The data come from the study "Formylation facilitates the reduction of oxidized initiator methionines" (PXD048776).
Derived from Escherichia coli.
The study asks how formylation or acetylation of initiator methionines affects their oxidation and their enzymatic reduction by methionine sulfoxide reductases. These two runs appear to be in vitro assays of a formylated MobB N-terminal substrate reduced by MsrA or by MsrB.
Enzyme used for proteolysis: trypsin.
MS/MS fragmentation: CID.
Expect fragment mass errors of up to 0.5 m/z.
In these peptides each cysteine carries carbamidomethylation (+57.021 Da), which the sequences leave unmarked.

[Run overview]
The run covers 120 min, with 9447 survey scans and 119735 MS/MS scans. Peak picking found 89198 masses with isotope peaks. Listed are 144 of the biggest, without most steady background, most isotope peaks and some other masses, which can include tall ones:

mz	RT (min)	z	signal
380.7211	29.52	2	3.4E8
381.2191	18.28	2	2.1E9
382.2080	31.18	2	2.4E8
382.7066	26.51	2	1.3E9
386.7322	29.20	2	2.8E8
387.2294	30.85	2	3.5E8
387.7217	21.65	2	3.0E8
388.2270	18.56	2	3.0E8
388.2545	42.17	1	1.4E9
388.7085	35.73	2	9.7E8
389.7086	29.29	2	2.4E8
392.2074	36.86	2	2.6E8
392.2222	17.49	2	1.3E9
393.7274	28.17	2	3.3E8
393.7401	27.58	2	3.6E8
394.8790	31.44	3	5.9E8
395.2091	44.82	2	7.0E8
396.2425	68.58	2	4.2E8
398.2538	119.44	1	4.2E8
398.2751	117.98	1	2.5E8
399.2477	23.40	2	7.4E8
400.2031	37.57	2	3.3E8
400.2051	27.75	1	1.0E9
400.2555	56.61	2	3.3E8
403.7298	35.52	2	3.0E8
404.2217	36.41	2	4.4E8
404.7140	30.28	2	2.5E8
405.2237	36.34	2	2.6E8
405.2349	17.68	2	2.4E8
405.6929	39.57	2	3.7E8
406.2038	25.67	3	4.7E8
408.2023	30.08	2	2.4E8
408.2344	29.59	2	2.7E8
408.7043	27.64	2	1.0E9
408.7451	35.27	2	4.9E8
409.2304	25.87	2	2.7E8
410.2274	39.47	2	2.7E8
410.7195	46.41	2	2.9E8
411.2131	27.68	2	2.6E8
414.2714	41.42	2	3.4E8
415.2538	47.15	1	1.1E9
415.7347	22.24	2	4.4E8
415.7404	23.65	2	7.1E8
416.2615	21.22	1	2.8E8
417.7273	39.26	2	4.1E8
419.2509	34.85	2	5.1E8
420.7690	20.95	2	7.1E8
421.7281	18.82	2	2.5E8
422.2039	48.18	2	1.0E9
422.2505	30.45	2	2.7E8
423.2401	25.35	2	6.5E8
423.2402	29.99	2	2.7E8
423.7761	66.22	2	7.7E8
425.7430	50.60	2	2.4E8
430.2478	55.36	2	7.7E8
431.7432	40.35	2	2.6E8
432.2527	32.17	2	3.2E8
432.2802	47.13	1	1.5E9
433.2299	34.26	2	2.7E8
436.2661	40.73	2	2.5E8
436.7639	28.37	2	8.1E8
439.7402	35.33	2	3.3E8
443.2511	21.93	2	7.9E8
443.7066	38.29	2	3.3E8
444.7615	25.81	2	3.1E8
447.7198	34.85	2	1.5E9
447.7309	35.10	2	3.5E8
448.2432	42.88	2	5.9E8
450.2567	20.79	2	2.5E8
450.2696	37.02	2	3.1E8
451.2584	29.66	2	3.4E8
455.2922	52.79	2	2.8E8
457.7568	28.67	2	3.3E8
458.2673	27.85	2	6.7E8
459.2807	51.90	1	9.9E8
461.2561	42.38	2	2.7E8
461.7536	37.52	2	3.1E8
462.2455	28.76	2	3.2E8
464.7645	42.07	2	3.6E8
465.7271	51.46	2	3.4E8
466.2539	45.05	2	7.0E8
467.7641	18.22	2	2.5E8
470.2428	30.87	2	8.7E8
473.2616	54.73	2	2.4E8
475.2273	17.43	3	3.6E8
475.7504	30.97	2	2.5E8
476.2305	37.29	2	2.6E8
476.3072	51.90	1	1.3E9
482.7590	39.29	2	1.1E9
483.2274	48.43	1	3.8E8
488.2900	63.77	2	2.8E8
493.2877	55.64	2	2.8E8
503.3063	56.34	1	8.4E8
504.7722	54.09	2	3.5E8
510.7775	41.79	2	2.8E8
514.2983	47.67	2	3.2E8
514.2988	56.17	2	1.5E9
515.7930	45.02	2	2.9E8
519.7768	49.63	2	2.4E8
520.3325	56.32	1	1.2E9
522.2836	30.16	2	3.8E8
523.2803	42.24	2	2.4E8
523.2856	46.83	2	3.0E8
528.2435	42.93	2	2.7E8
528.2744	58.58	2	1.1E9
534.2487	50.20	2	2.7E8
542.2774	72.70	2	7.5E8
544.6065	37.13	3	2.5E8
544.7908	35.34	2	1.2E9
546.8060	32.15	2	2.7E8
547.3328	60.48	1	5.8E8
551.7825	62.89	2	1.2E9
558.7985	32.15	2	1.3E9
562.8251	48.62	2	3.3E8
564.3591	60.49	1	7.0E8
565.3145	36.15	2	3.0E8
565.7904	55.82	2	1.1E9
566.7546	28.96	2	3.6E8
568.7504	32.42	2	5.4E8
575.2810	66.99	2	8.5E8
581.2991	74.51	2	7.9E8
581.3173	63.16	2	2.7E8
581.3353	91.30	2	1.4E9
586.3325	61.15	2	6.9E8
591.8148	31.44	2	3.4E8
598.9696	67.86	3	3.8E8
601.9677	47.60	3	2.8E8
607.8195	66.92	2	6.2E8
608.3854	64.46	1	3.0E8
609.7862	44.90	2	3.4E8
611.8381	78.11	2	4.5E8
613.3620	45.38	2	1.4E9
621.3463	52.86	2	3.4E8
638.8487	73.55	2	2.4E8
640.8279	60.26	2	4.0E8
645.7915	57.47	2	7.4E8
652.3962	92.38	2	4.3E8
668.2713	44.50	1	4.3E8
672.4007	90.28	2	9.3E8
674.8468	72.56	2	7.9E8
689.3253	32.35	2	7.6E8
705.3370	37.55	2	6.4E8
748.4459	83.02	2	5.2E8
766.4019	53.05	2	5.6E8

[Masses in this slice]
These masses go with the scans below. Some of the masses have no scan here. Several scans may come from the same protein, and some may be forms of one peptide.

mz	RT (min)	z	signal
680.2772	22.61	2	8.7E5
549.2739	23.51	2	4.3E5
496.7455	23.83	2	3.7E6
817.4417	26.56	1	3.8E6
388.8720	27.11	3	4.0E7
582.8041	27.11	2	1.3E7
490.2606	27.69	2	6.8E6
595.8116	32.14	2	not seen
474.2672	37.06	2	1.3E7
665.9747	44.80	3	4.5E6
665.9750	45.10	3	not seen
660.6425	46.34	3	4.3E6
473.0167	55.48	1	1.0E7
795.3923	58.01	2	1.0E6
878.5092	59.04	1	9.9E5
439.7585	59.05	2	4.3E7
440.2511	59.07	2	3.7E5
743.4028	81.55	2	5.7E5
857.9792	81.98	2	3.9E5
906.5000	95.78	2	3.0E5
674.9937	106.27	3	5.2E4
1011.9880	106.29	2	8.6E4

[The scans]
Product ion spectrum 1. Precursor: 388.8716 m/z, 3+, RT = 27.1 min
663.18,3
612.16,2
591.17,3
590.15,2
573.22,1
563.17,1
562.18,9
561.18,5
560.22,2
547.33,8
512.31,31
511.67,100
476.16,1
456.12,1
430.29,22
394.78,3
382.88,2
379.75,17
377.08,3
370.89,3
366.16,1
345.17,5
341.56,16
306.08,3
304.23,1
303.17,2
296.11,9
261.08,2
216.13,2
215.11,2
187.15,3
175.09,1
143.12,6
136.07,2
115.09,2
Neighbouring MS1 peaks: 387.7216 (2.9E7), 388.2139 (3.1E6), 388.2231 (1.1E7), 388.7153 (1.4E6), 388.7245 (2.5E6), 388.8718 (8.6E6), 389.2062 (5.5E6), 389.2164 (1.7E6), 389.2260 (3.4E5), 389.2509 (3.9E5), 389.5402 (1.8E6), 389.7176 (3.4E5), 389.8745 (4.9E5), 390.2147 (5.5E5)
Fragment ions:
- 296.11: y5++
- 345.17: y6++ +V
- 430.29: y8++ +AV
- 511.67: y9++ +Y
- 341.56: y9+++
- 547.33: y10++ +A
- 143.12: b2+ +AA
- 306.08: b3+ +Y
- 377.08: b4+ +A
- 476.16: b5+ +V
Match: AAYAVVDDGKR (prob. 99%)

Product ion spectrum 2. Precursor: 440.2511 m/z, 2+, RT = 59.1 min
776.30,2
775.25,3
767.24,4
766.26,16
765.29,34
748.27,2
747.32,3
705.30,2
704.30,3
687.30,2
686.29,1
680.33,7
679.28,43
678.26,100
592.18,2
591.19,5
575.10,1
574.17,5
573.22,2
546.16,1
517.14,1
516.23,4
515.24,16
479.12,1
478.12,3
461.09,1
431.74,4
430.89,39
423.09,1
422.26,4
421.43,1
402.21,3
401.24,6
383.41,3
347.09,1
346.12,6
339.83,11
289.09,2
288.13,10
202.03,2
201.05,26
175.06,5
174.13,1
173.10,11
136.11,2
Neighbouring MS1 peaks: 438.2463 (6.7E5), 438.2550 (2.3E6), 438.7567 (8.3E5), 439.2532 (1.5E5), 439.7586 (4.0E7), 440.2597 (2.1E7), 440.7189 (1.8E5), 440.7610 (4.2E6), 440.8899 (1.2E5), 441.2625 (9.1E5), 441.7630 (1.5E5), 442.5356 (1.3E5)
Fragment ions:
- 175.06: y1+ +R
- 288.13: y2+ +L
- 401.24: y3+ +L
- 679.28: y5+ +YN[Deamidated]
- 201.05: b2+ +IS
- 705.30: b6+
- 346.12: b3-H2O+
- 461.09: b4-H2O+
- 574.17: b5-H2O+
- 687.30: b6-H2O+
- 173.10: a2+
- 430.89: prec-H2O++
- 136.11: Imm-Y
- 575.10: b5-H2O+ 13C
- 680.33: y5+ 13C
Match: ISYN[Deamidated]LLR (prob. 80%) or ISYNLLR at M+1 (prob. 5%)

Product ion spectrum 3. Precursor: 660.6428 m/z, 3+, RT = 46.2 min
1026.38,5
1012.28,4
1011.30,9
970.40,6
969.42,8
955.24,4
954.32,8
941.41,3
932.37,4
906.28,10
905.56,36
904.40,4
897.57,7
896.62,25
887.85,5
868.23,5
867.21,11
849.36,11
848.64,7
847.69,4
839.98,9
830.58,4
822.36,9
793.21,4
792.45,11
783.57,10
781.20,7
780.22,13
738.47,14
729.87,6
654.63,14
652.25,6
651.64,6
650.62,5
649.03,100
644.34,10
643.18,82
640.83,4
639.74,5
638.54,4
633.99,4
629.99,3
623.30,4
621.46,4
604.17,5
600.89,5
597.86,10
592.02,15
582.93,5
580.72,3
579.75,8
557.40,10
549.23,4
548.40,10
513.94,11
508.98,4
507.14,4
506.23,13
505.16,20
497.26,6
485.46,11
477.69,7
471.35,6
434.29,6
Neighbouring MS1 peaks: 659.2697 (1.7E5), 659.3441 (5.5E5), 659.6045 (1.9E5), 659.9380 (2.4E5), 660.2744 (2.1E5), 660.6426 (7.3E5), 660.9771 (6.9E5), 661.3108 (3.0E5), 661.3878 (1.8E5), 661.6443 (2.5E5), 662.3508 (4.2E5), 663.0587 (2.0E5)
Fragment ions:
- 505.16: y5+
- 780.22: y7+ +DC
- 867.21: y8+ +S
- 954.32: y9+ +S
- 477.69: y9++
- 1011.30: y10+ +G
- 579.75: y11++ +F
- 792.45: y15++
- 905.56: y17++ +LL
- 822.36: b8+
- 969.42: b9+ +F
- 485.46: b9++
- 1026.38: b10+ +G
- 513.94: b10++
- 557.40: b11++ +S
- 738.47: b14++ +SDC
- 839.98: y16-H2O++
- 548.40: b11-H2O++
- 849.36: y16++ or y8-H2O+
- 654.63: prec-H2O+++
- 781.20: y7+ 13C
- 868.23: y8+ 13C
- 955.24: y9+ 13C
- 970.40: b9+ 13C
- 1012.28: y10+ 13C
Match: VALLSHSNFGSSDCPSSSK (prob. 99%)

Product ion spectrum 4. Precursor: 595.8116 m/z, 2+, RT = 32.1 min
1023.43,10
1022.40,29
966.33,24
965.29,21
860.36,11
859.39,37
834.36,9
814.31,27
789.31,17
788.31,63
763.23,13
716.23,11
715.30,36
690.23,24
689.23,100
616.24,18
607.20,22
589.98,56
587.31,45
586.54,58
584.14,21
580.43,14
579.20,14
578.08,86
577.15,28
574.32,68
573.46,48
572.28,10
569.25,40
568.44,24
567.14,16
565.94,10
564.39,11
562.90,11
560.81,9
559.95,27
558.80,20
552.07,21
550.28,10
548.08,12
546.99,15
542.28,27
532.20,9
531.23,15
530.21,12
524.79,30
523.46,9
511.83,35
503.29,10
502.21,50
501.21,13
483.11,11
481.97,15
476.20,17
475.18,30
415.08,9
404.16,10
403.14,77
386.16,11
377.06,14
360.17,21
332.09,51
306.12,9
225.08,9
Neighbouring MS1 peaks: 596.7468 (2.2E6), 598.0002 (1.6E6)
Compared with scan 1, this peptide measures about 26.02 Da heavier. Recurring here: scan 1's y9++. Shifted by that mass: scan 1's b3+ to 332.09, b4+ to 403.14, b5+ to 502.21.
Fragment ions:
- 360.17: y3+ +GKR
- 475.18: y4+ +D
- 689.23: y6+ +VD
- 788.31: y7+ +V
- 859.39: y8+ +A
- 1022.40: y9+ +Y
- 511.83: y9++
- 332.09: b3+ +[Delta:H(2)C(2)]-AAY
- 403.14: b4+ +A
- 502.21: b5+ +V
- 586.54: prec-H2O++
- 404.16: b4+ 13C
- 503.29: b5+ 13C
- 690.23: y6+ 13C
- 789.31: y7+ 13C
- 860.36: y8+ 13C
- 1023.43: y9+ 13C
Match: [Delta:H(2)C(2)]-AAYAVVDDGKR (prob. 85%)

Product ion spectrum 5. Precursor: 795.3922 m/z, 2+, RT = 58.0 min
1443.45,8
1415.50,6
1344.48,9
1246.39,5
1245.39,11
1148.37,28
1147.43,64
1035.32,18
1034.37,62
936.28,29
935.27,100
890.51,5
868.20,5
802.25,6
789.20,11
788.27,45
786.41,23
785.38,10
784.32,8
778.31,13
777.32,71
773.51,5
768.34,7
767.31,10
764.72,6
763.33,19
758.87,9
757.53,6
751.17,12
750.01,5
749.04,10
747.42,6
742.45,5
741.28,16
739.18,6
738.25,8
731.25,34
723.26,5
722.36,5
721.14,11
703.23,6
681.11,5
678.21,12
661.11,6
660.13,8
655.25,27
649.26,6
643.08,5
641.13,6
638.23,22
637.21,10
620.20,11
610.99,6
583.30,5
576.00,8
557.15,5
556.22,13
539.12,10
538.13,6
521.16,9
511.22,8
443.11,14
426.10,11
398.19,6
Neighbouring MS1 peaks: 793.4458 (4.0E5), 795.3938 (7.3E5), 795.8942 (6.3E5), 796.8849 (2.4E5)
Fragment ions:
- 788.27: y7+
- 935.27: y8+ +M[Oxidation]
- 1034.37: y9+ +V
- 1147.43: y10+ +L
- 723.26: y13++ +ANI
- 767.31: y14++ +S
- 443.11: b5+
- 556.22: b6+ +L
- 655.25: b7+ +V
- 802.25: b8+ +M[Oxidation]
- 1344.48: b13+
- 1415.50: b14+ +A
- 426.10: b5-NH3+
- 538.13: b6-H2O+
- 539.12: b6-NH3+
- 637.21: b7-H2O+
- 638.23: b7-NH3+
- 784.32: b8-H2O+
- 785.38: b8-NH3+
- 786.41: prec-H2O++
- 557.15: b6+ 13C
- 789.20: y7+ 13C
- 936.28: y8+ 13C
- 1035.32: y9+ 13C
- 1148.37: y10+ 13C
Match: GSANILVM[Oxidation]PNMEAAR (prob. 95%)

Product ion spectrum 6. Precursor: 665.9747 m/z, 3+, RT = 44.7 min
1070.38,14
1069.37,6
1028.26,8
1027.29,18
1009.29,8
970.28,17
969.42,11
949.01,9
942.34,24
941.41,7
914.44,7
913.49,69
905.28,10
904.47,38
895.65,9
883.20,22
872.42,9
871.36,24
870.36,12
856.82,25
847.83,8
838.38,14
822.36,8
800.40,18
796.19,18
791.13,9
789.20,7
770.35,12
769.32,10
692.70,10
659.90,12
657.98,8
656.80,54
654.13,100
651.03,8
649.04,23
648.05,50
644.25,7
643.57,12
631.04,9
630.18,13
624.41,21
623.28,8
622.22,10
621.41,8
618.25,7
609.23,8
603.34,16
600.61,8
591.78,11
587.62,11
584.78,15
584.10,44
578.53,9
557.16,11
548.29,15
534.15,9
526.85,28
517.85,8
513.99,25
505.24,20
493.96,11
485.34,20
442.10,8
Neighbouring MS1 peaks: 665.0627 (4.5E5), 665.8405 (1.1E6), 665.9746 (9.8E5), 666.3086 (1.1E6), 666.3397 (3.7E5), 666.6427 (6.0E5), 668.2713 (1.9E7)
Compared with scan 3, this peptide measures about 16.00 Da heavier. Recurring here: that scan's b8+, b9+, b9++ and b11++. Moved by the same mass, divided by the ion's charge: that scan's y7+ to 796.19, y8+ to 883.20, y9+ to 970.28, y10+ to 1027.29, y11++ to 587.62.
Fragment ions:
- 796.19: y7+
- 883.20: y8+ +S
- 970.28: y9+ +S
- 1027.29: y10+ +G
- 587.62: y11++ +F
- 800.40: y15++
- 856.82: y16++ +L
- 913.49: y17++ +L
- 609.23: y17+++
- 949.01: y18++ +A
- 621.41: b6+
- 822.36: b8+ +SN
- 969.42: b9+ +F
- 485.34: b9++
- 557.16: b11++ +GS
- 838.38: b16++
- 847.83: y16-H2O++
- 904.47: y17-H2O++
- 513.99: b10++ or y10++
- 1028.26: y10+ 13C
Match: VALLSHSNFGSSDCP[Oxidation]SSSK (prob. 55%)

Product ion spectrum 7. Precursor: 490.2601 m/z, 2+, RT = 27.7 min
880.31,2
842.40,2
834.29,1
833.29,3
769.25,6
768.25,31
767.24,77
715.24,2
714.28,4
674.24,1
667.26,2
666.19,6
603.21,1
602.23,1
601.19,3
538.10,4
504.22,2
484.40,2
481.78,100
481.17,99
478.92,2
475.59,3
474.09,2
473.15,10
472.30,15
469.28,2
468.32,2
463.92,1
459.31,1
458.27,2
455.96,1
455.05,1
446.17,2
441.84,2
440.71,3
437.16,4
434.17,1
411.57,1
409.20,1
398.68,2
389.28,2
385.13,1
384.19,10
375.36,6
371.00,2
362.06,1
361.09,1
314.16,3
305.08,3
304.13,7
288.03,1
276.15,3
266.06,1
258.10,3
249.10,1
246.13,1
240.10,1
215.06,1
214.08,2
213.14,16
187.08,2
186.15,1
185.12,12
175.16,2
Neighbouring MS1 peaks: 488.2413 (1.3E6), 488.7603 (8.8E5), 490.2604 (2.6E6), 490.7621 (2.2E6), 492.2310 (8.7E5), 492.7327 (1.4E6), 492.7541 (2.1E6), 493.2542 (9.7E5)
Fragment ions:
- 538.10: y4+
- 666.19: y5+ +Q
- 767.24: y6+ +T
- 384.19: y6++
- 880.31: y7+ +L
- 440.71: y7++
- 213.14: b2+ +VL
- 314.16: b3+ +T
- 833.29: b7+
- 185.12: a2+
- 481.17: prec-H2O++
- 667.26: y5+ 13C
- 768.25: y6+ 13C
- 834.29: b7+ 13C
Match: VLTQEM[Dioxidation]VK (prob. 90%)

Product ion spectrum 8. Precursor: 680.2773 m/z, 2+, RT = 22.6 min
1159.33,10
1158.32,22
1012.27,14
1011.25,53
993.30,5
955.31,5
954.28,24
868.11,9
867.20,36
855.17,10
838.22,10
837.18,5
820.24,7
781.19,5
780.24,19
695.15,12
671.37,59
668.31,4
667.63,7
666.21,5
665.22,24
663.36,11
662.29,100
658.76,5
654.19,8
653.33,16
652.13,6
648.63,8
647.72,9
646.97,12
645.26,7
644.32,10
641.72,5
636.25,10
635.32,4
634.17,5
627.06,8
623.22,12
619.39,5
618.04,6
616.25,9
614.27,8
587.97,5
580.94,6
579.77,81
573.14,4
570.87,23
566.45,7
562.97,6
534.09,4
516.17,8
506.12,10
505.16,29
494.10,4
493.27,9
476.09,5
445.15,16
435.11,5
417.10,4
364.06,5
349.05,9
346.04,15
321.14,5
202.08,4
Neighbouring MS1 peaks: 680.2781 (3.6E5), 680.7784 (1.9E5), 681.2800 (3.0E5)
Compared with scan 3, the neutral mass is about 620.37 Da lighter. The peaks in common include that scan's y5+, y7+, y8+, y9+, y10+ and y11++. Moved by the same mass: scan 3's b8+ to 202.08 (b2+ here), b9+ to 349.05 (b3+ here).
Fragment ions:
- 505.16: y5+
- 665.22: y6+ +C
- 780.24: y7+ +D
- 867.20: y8+ +S
- 954.28: y9+ +S
- 1011.25: y10+ +G
- 1158.32: y11+ +F
- 579.77: y11++
- 202.08: b2+ +SN
- 349.05: b3+ +F
- 493.27: b5+ +GS
- 695.15: b7+ +SD
- 855.17: b8+ +C
- 993.30: y10-H2O+
- 570.87: y11-H2O++
- 476.09: b5-NH3+
- 837.18: b8-H2O+
- 838.22: b8-NH3+
- 671.37: prec-H2O++
- 666.21: y6+ 13C
- 781.19: y7+ 13C
- 868.11: y8+ 13C
- 955.31: y9+ 13C
- 1012.27: y10+ 13C
- 1159.33: y11+ 13C
Match: SNFGSSDCPSSSK (prob. 99%)

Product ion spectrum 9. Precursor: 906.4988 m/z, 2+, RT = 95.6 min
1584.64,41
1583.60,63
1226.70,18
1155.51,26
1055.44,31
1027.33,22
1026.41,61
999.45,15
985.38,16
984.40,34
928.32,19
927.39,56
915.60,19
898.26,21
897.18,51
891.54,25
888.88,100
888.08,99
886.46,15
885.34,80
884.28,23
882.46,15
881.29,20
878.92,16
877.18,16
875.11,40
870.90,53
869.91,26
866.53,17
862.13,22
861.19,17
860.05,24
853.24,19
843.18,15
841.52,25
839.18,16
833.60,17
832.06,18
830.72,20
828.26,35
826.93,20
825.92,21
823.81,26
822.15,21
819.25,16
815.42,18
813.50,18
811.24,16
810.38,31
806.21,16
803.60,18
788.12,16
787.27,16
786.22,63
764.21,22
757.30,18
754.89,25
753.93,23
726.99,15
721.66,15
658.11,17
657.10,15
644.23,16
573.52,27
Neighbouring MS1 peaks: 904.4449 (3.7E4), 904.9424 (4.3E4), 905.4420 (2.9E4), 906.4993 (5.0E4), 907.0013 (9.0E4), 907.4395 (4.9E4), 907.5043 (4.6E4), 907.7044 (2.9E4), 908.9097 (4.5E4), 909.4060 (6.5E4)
Fragment ions:
- 657.10: y6+
- 786.22: y7+ +E
- 885.34: y8+ +V
- 984.40: y9+ +V
- 1055.44: y10+ +A
- 644.23: b6+
- 757.30: b7+ +L
- 828.26: b8+ +A
- 927.39: b9+ +V
- 1026.41: b10+ +V
- 1155.51: b11+ +E
- 1226.70: b12+ +A
- 1583.60: b15+ +QTQ
- 810.38: b8-H2O+
- 897.18: prec-H2O++
- 787.27: y7+ 13C
- 811.24: b8-H2O+ 13C
- 886.46: y8+ 13C
- 928.32: b9+ 13C
- 985.38: y9+ 13C
- 1027.33: b10+ 13C
- 1584.64: b15+ 13C
Match: IVNM[Oxidation]VALAVVEAQTQPL (prob. 99%)

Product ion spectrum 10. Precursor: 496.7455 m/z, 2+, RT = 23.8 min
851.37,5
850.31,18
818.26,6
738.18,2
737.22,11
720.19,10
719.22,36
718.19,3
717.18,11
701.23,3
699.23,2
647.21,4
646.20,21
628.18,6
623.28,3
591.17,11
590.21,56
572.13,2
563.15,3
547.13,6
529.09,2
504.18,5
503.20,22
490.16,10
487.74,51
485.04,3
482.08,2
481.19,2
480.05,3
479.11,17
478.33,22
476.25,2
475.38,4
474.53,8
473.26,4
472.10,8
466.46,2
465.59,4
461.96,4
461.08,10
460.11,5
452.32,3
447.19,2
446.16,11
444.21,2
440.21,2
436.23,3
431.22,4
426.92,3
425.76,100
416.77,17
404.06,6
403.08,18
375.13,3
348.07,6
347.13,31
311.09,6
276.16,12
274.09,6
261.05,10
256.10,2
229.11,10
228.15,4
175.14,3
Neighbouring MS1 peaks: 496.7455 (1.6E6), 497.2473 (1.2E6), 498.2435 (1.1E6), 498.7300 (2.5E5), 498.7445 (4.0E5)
Fragment ions:
- 175.14: y1+ +R
- 276.16: y2+ +T
- 347.13: y3+ +A
- 446.16: y4+ +V
- 503.20: y5+ +G
- 590.21: y6+ +S
- 719.22: y7+ +E
- 850.31: y8+ +M
- 425.76: y8++
- 461.08: y9++ +A
- 274.09: b3+ +AAM
- 403.08: b4+ +E
- 490.16: b5+ +S
- 547.13: b6+ +G
- 646.20: b7+ +V
- 717.18: b8+ +A
- 818.26: b9+ +T
- 701.23: y7-H2O+
- 416.77: y8-H2O++
- 256.10: b3-H2O+
- 472.10: b5-H2O+
- 529.09: b6-H2O+
- 628.18: b7-H2O+
- 699.23: b8-H2O+
- 375.13: a4+
- 487.74: prec-H2O++
- 404.06: b4+ 13C
- 447.19: y4+ 13C
- 504.18: y5+ 13C
- 591.17: y6+ 13C
- 647.21: b7+ 13C
- 718.19: b8+ 13C
- 720.19: y7+ 13C
- 851.37: y8+ 13C
Match: AAMESGVATR (prob. 99%)

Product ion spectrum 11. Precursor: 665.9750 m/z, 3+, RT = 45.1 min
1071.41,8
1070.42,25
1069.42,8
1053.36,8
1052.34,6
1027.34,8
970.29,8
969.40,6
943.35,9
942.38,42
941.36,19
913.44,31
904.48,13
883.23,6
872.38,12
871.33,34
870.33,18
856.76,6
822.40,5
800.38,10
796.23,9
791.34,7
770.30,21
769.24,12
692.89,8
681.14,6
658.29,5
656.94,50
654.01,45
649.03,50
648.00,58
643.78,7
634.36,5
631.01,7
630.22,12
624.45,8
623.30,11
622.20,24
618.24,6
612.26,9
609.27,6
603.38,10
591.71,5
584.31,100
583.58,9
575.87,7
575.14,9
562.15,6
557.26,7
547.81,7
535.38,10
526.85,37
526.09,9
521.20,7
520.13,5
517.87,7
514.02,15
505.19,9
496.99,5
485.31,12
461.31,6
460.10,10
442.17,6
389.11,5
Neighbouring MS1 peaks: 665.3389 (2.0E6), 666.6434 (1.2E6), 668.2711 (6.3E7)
Compared with scan 3, the neutral mass is about 16.00 Da heavier. Recurring here: that scan's b8+, b9+, b9++ and b11++. Moved by the same mass: that scan's y5+ to 521.20, y7+ to 796.23, y8+ to 883.23, y9+ to 970.29, y10+ to 1027.34.
Fragment ions:
- 521.20: y5+
- 681.14: y6+ +C
- 796.23: y7+ +D
- 883.23: y8+ +S
- 970.29: y9+ +S
- 1027.34: y10+ +G
- 800.38: y15++
- 913.44: y17++ +LL
- 822.40: b8+
- 969.40: b9+ +F
- 485.31: b9++
- 557.26: b11++ +GS
- 658.29: b13++ +SD
- 904.48: y17-H2O++
- 514.02: b10++ or y10++
Match: VALLSHSNFGSSDCP[Oxidation]SSSK (prob. 70%)

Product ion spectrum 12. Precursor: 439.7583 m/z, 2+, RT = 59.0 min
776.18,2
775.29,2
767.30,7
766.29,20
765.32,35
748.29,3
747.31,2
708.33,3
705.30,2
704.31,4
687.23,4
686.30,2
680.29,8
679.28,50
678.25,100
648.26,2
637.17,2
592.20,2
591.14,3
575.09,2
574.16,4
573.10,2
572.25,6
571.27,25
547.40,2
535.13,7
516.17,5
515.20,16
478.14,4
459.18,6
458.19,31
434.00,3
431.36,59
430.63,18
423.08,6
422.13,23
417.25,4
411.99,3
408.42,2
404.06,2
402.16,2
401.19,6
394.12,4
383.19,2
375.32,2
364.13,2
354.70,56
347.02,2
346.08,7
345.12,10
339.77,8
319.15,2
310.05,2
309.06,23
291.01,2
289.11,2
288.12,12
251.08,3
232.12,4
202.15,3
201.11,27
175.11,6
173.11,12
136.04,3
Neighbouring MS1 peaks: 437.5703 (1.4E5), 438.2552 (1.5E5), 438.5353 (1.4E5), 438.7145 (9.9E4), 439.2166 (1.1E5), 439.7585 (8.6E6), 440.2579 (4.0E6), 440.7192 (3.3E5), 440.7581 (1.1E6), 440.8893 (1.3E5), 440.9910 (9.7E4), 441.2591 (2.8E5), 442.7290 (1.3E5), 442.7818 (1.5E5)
Fragment ions:
- 175.11: y1+ +R
- 288.12: y2+ +L
- 401.19: y3+ +L
- 515.20: y4+ +N
- 678.25: y5+ +Y
- 339.77: y5++
- 765.32: y6+ +S
- 201.11: b2+ +IS
- 478.14: b4+ +YN
- 591.14: b5+ +L
- 704.31: b6+ +L
- 747.31: y6-H2O+
- 748.29: y6-NH3+
- 574.16: b5-NH3+
- 687.23: b6-NH3+
- 173.11: a2+
- 430.63: prec-H2O++
- 136.04: Imm-Y
- 402.16: y3+ 13C
- 516.17: y4+ 13C
- 575.09: b5-NH3+ 13C
- 679.28: y5+ 13C
- 705.30: b6+ 13C
- 766.29: y6+ 13C
Match: ISYNLLR (prob. 99%)

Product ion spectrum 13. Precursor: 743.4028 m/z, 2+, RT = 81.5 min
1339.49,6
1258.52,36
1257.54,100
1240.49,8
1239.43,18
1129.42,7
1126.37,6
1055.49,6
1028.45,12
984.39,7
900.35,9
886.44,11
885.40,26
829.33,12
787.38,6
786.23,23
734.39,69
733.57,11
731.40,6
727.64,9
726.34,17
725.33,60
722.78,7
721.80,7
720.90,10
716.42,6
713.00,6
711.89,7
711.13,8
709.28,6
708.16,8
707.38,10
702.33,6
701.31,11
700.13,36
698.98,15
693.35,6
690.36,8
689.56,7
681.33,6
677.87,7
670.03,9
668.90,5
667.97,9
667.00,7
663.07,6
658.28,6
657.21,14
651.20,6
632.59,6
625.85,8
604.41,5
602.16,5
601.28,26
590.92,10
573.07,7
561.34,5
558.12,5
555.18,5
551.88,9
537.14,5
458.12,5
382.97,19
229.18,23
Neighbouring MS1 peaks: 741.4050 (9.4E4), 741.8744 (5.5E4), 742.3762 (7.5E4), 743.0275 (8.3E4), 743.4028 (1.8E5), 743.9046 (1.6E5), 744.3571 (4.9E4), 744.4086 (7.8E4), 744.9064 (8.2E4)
Compared with scan 9, the neutral mass is about 326.19 Da lighter. The peaks in common include that scan's y6+, y7+, y8+, y9+ and y10+. Shifted by that mass: scan 9's b9+ to 601.28 (b6+ here), b10+ to 700.13 (b7+ here), b11+ to 829.33 (b8+ here), b12+ to 900.35 (b9+ here), b15+ to 1257.54 (b12+ here).
Fragment ions:
- 229.18: y2+ +PL
- 458.12: y4+ +TQ
- 657.21: y6+ +AQ
- 786.23: y7+ +E
- 885.40: y8+ +V
- 984.39: y9+ +V
- 1055.49: y10+ +A
- 601.28: b6+
- 700.13: b7+ +V
- 829.33: b8+ +E
- 900.35: b9+ +A
- 1028.45: b10+ +Q
- 1129.42: b11+ +T
- 1257.54: b12+ +Q
- 1239.43: y12+ or b12-H2O+
- 734.39: prec-H2O++
- 602.16: b6+ 13C
- 658.28: y6+ 13C
- 701.31: b7+ 13C
- 787.38: y7+ 13C
- 886.44: y8+ 13C
- 1258.52: b12+ 13C
Match: M[Oxidation]VALAVVEAQTQPL (prob. 99%)

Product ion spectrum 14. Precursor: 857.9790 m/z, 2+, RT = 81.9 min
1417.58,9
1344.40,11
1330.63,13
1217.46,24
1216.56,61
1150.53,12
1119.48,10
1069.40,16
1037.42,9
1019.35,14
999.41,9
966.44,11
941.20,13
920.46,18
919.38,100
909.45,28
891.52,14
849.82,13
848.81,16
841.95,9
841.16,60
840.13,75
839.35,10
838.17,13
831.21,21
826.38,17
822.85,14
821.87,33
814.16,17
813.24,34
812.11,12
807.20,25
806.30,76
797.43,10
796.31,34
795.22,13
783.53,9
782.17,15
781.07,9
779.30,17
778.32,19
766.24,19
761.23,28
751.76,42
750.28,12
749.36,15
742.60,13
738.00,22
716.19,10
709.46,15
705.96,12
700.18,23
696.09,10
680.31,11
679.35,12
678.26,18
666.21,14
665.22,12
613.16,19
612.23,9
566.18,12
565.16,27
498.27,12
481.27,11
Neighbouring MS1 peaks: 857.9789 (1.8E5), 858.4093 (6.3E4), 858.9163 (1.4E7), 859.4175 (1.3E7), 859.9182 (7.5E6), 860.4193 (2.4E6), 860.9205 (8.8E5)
Fragment ions:
- 565.16: y4+
- 678.26: y5+ +I
- 749.36: y6+ +A
- 806.30: y7+ +G
- 919.38: y8+ +I
- 1119.48: y10+ +TV
- 1216.56: y11+ +P
- 1330.63: y12+ +N
- 1417.58: y13+ +S
- 709.46: y13++
- 796.31: b8+
- 909.45: b9+ +I
- 966.44: b10+ +G
- 1037.42: b11+ +A
- 1150.53: b12+ +I
- 481.27: b5-H2O+
- 778.32: b8-H2O+
- 891.52: b9-H2O+
- 848.81: prec-H2O++
- 566.18: y4+ 13C
- 797.43: b8+ 13C
- 807.20: y7+ 13C
- 920.46: y8+ 13C
- 1217.46: y11+ 13C
Match: ALISNPTVIGAIM[Dioxidation]VQR (prob. 85%)

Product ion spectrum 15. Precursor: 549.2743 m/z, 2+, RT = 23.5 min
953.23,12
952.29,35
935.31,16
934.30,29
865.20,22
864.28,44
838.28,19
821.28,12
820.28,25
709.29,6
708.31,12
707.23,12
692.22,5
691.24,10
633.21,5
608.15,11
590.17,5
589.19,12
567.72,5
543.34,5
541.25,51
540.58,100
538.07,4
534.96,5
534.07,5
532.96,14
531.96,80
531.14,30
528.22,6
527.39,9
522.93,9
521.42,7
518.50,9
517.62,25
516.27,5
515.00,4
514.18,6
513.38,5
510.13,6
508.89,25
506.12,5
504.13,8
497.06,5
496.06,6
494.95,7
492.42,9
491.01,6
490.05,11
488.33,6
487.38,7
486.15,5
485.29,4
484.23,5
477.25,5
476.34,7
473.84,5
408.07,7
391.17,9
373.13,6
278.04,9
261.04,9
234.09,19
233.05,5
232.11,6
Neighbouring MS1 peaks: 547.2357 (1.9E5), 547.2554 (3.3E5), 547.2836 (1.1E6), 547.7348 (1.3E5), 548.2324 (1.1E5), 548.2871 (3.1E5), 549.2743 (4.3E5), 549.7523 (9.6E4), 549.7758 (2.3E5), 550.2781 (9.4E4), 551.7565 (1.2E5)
Fragment ions:
- 234.09: y2+ +SK
- 608.15: y5+ +VCD
- 707.23: y6+ +V
- 820.28: y7+ +I
- 934.30: y8+ +N
- 278.04: b2+ +[Delta:H(2)C(2)]-HN
- 391.17: b3+ +I
- 490.05: b4+ +V
- 589.19: b5+ +V
- 864.28: b7+ +CD
- 261.04: b2-NH3+
- 373.13: b3-H2O+
- 540.58: prec-H2O++
- 541.25: prec-NH3++
- 821.28: y7+ 13C
- 865.20: b7+ 13C
- 935.31: y8+ 13C
Match: [Delta:H(2)C(2)]-HNIVVCDSK (prob. 85%)

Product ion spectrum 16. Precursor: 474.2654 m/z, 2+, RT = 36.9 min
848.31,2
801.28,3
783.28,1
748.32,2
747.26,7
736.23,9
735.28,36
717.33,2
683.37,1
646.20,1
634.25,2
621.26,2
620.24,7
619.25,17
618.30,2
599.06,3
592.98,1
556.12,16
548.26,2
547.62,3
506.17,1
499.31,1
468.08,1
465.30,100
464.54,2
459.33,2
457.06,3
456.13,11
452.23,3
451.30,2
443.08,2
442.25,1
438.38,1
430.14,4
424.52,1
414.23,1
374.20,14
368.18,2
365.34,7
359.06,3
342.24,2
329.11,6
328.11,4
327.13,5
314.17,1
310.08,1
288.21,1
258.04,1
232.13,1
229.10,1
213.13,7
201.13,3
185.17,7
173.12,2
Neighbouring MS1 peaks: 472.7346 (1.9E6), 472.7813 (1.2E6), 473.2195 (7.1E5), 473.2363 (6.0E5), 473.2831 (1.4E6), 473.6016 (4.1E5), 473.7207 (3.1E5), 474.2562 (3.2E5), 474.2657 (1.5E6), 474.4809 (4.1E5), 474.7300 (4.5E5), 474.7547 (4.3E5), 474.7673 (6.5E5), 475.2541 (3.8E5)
Against scan 7, this peptide measures about 31.99 Da lighter. Recurring here: that scan's b2+. Shifted by that mass, divided by the ion's charge: scan 7's b7+ to 801.28, y5+ to 634.25, y6+ to 735.28, y6++ to 368.18.
Fragment ions:
- 634.25: y5+
- 735.28: y6+ +T
- 368.18: y6++
- 213.13: b2+ +VL
- 801.28: b7+
- 185.17: a2+
- 465.30: prec-H2O++
- 736.23: y6+ 13C
Match: VLTQEMVK (prob. 95%)

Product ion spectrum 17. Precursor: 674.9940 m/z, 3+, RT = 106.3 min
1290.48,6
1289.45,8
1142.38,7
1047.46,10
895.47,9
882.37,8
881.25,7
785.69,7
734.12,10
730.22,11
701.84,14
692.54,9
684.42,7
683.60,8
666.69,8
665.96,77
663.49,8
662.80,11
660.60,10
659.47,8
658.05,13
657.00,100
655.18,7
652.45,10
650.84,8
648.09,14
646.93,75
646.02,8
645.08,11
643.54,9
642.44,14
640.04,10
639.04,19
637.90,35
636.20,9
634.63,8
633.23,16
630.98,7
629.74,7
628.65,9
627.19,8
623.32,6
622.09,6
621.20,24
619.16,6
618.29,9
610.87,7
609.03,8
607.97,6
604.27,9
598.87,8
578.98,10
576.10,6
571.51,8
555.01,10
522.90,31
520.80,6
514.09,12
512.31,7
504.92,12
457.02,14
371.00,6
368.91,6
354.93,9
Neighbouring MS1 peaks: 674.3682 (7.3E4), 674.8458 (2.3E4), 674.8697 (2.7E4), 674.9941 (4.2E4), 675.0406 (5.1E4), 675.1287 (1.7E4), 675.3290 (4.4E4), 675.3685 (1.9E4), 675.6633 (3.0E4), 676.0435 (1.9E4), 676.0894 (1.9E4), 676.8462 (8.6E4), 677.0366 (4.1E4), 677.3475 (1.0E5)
Fragment ions:
- 621.20: y6+
- 734.12: y7+ +L
- 881.25: y8+ +F
- 555.01: y10++ +DI
- 683.60: y13++ +EGA
- 657.00: b6+
- 1142.38: b11+
- 571.51: b11++
- 1289.45: b12+ +F
- 645.08: b12++
- 701.84: b13++ +L
- 730.22: b14++ +G
- 882.37: b17++ +CSG
- 636.20: b12-H2O++
- 622.09: y6+ 13C
- 658.05: b6+ 13C
- 1290.48: b12+ 13C
Match: TLDDVIEGADIFLGCSGP[Oxidation]K (prob. 40%)

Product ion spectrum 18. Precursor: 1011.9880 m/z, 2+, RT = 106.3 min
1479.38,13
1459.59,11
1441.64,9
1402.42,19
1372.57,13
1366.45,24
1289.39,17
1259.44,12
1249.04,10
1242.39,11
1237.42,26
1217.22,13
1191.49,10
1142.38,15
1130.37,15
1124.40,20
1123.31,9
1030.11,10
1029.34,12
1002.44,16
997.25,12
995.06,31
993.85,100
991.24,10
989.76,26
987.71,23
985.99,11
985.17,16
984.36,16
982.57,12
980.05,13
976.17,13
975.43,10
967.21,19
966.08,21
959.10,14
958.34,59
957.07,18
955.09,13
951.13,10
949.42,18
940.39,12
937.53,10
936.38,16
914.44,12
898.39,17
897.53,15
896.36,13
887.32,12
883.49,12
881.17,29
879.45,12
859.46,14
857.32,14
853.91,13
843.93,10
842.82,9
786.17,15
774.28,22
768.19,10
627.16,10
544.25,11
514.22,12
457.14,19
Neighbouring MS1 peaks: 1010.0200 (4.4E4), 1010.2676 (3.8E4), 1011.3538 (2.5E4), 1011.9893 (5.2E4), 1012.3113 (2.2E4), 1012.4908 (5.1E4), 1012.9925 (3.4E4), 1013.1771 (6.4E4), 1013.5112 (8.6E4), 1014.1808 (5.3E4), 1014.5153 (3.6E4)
Fragment ions:
- 881.17: y8+
- 1237.42: y12+
- 1366.45: y13+ +E
- 1479.38: y14+ +I
- 786.17: b7+
- 1029.34: b10+ +GAD
- 1142.38: b11+ +I
- 1289.39: b12+ +F
- 1402.42: b13+ +L
- 1459.59: b14+ +G
- 768.19: b7-H2O+
- 1124.40: b11-H2O+
Match: TLDDVIEGADIFLGCSGP[Oxidation]K (prob. 70%)

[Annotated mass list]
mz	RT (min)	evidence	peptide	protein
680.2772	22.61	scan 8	SNFGSSDCPSSSK	maeB
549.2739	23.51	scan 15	[Delta:H(2)C(2)]-HNIVVCDSK	maeB
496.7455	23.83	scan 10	AAMESGVATR	maeB
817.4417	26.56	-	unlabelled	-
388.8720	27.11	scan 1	AAYAVVDDGKR	maeB
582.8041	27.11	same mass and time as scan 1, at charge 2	AAYAVVDDGKR	maeB
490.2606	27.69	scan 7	VLTQEM[Dioxidation]VK	maeB
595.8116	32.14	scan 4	[Delta:H(2)C(2)]-AAYAVVDDGKR	maeB
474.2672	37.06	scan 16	VLTQEMVK	maeB
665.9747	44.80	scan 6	VALLSHSNFGSSDCP[Oxidation]SSSK (uncertain)	maeB, if the peptide is right
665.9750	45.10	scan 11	VALLSHSNFGSSDCP[Oxidation]SSSK (uncertain)	maeB, if the peptide is right
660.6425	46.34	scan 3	VALLSHSNFGSSDCPSSSK	maeB
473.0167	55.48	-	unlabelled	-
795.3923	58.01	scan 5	GSANILVM[Oxidation]PNMEAAR	maeB
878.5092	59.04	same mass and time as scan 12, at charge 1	ISYNLLR	maeB
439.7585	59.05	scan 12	ISYNLLR	maeB
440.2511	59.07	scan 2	ISYN[Deamidated]LLR (uncertain)	maeB
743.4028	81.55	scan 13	M[Oxidation]VALAVVEAQTQPL	maeB
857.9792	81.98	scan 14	ALISNPTVIGAIM[Dioxidation]VQR	maeB
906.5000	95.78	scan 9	IVNM[Oxidation]VALAVVEAQTQPL	maeB
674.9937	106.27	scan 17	TLDDVIEGADIFLGCSGP[Oxidation]K (only a guess)	maeB, if the peptide is right
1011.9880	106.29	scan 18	TLDDVIEGADIFLGCSGP[Oxidation]K (uncertain)	maeB, if the peptide is right

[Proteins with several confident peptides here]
- Scans 1, 2, 3, 4, 5, 7, 8, 9, 10, 12, 13, 14, 15 and 16: 11 peptides of NADP-dependent malic enzyme (maeB, P76558). These scans cover residues 214-222, 238-248, 268-275, 399-408, 531-546, 629-647, 690-711 and 743-759 of its 759 residues. Scans 6, 11, 17 and 18 may belong here too.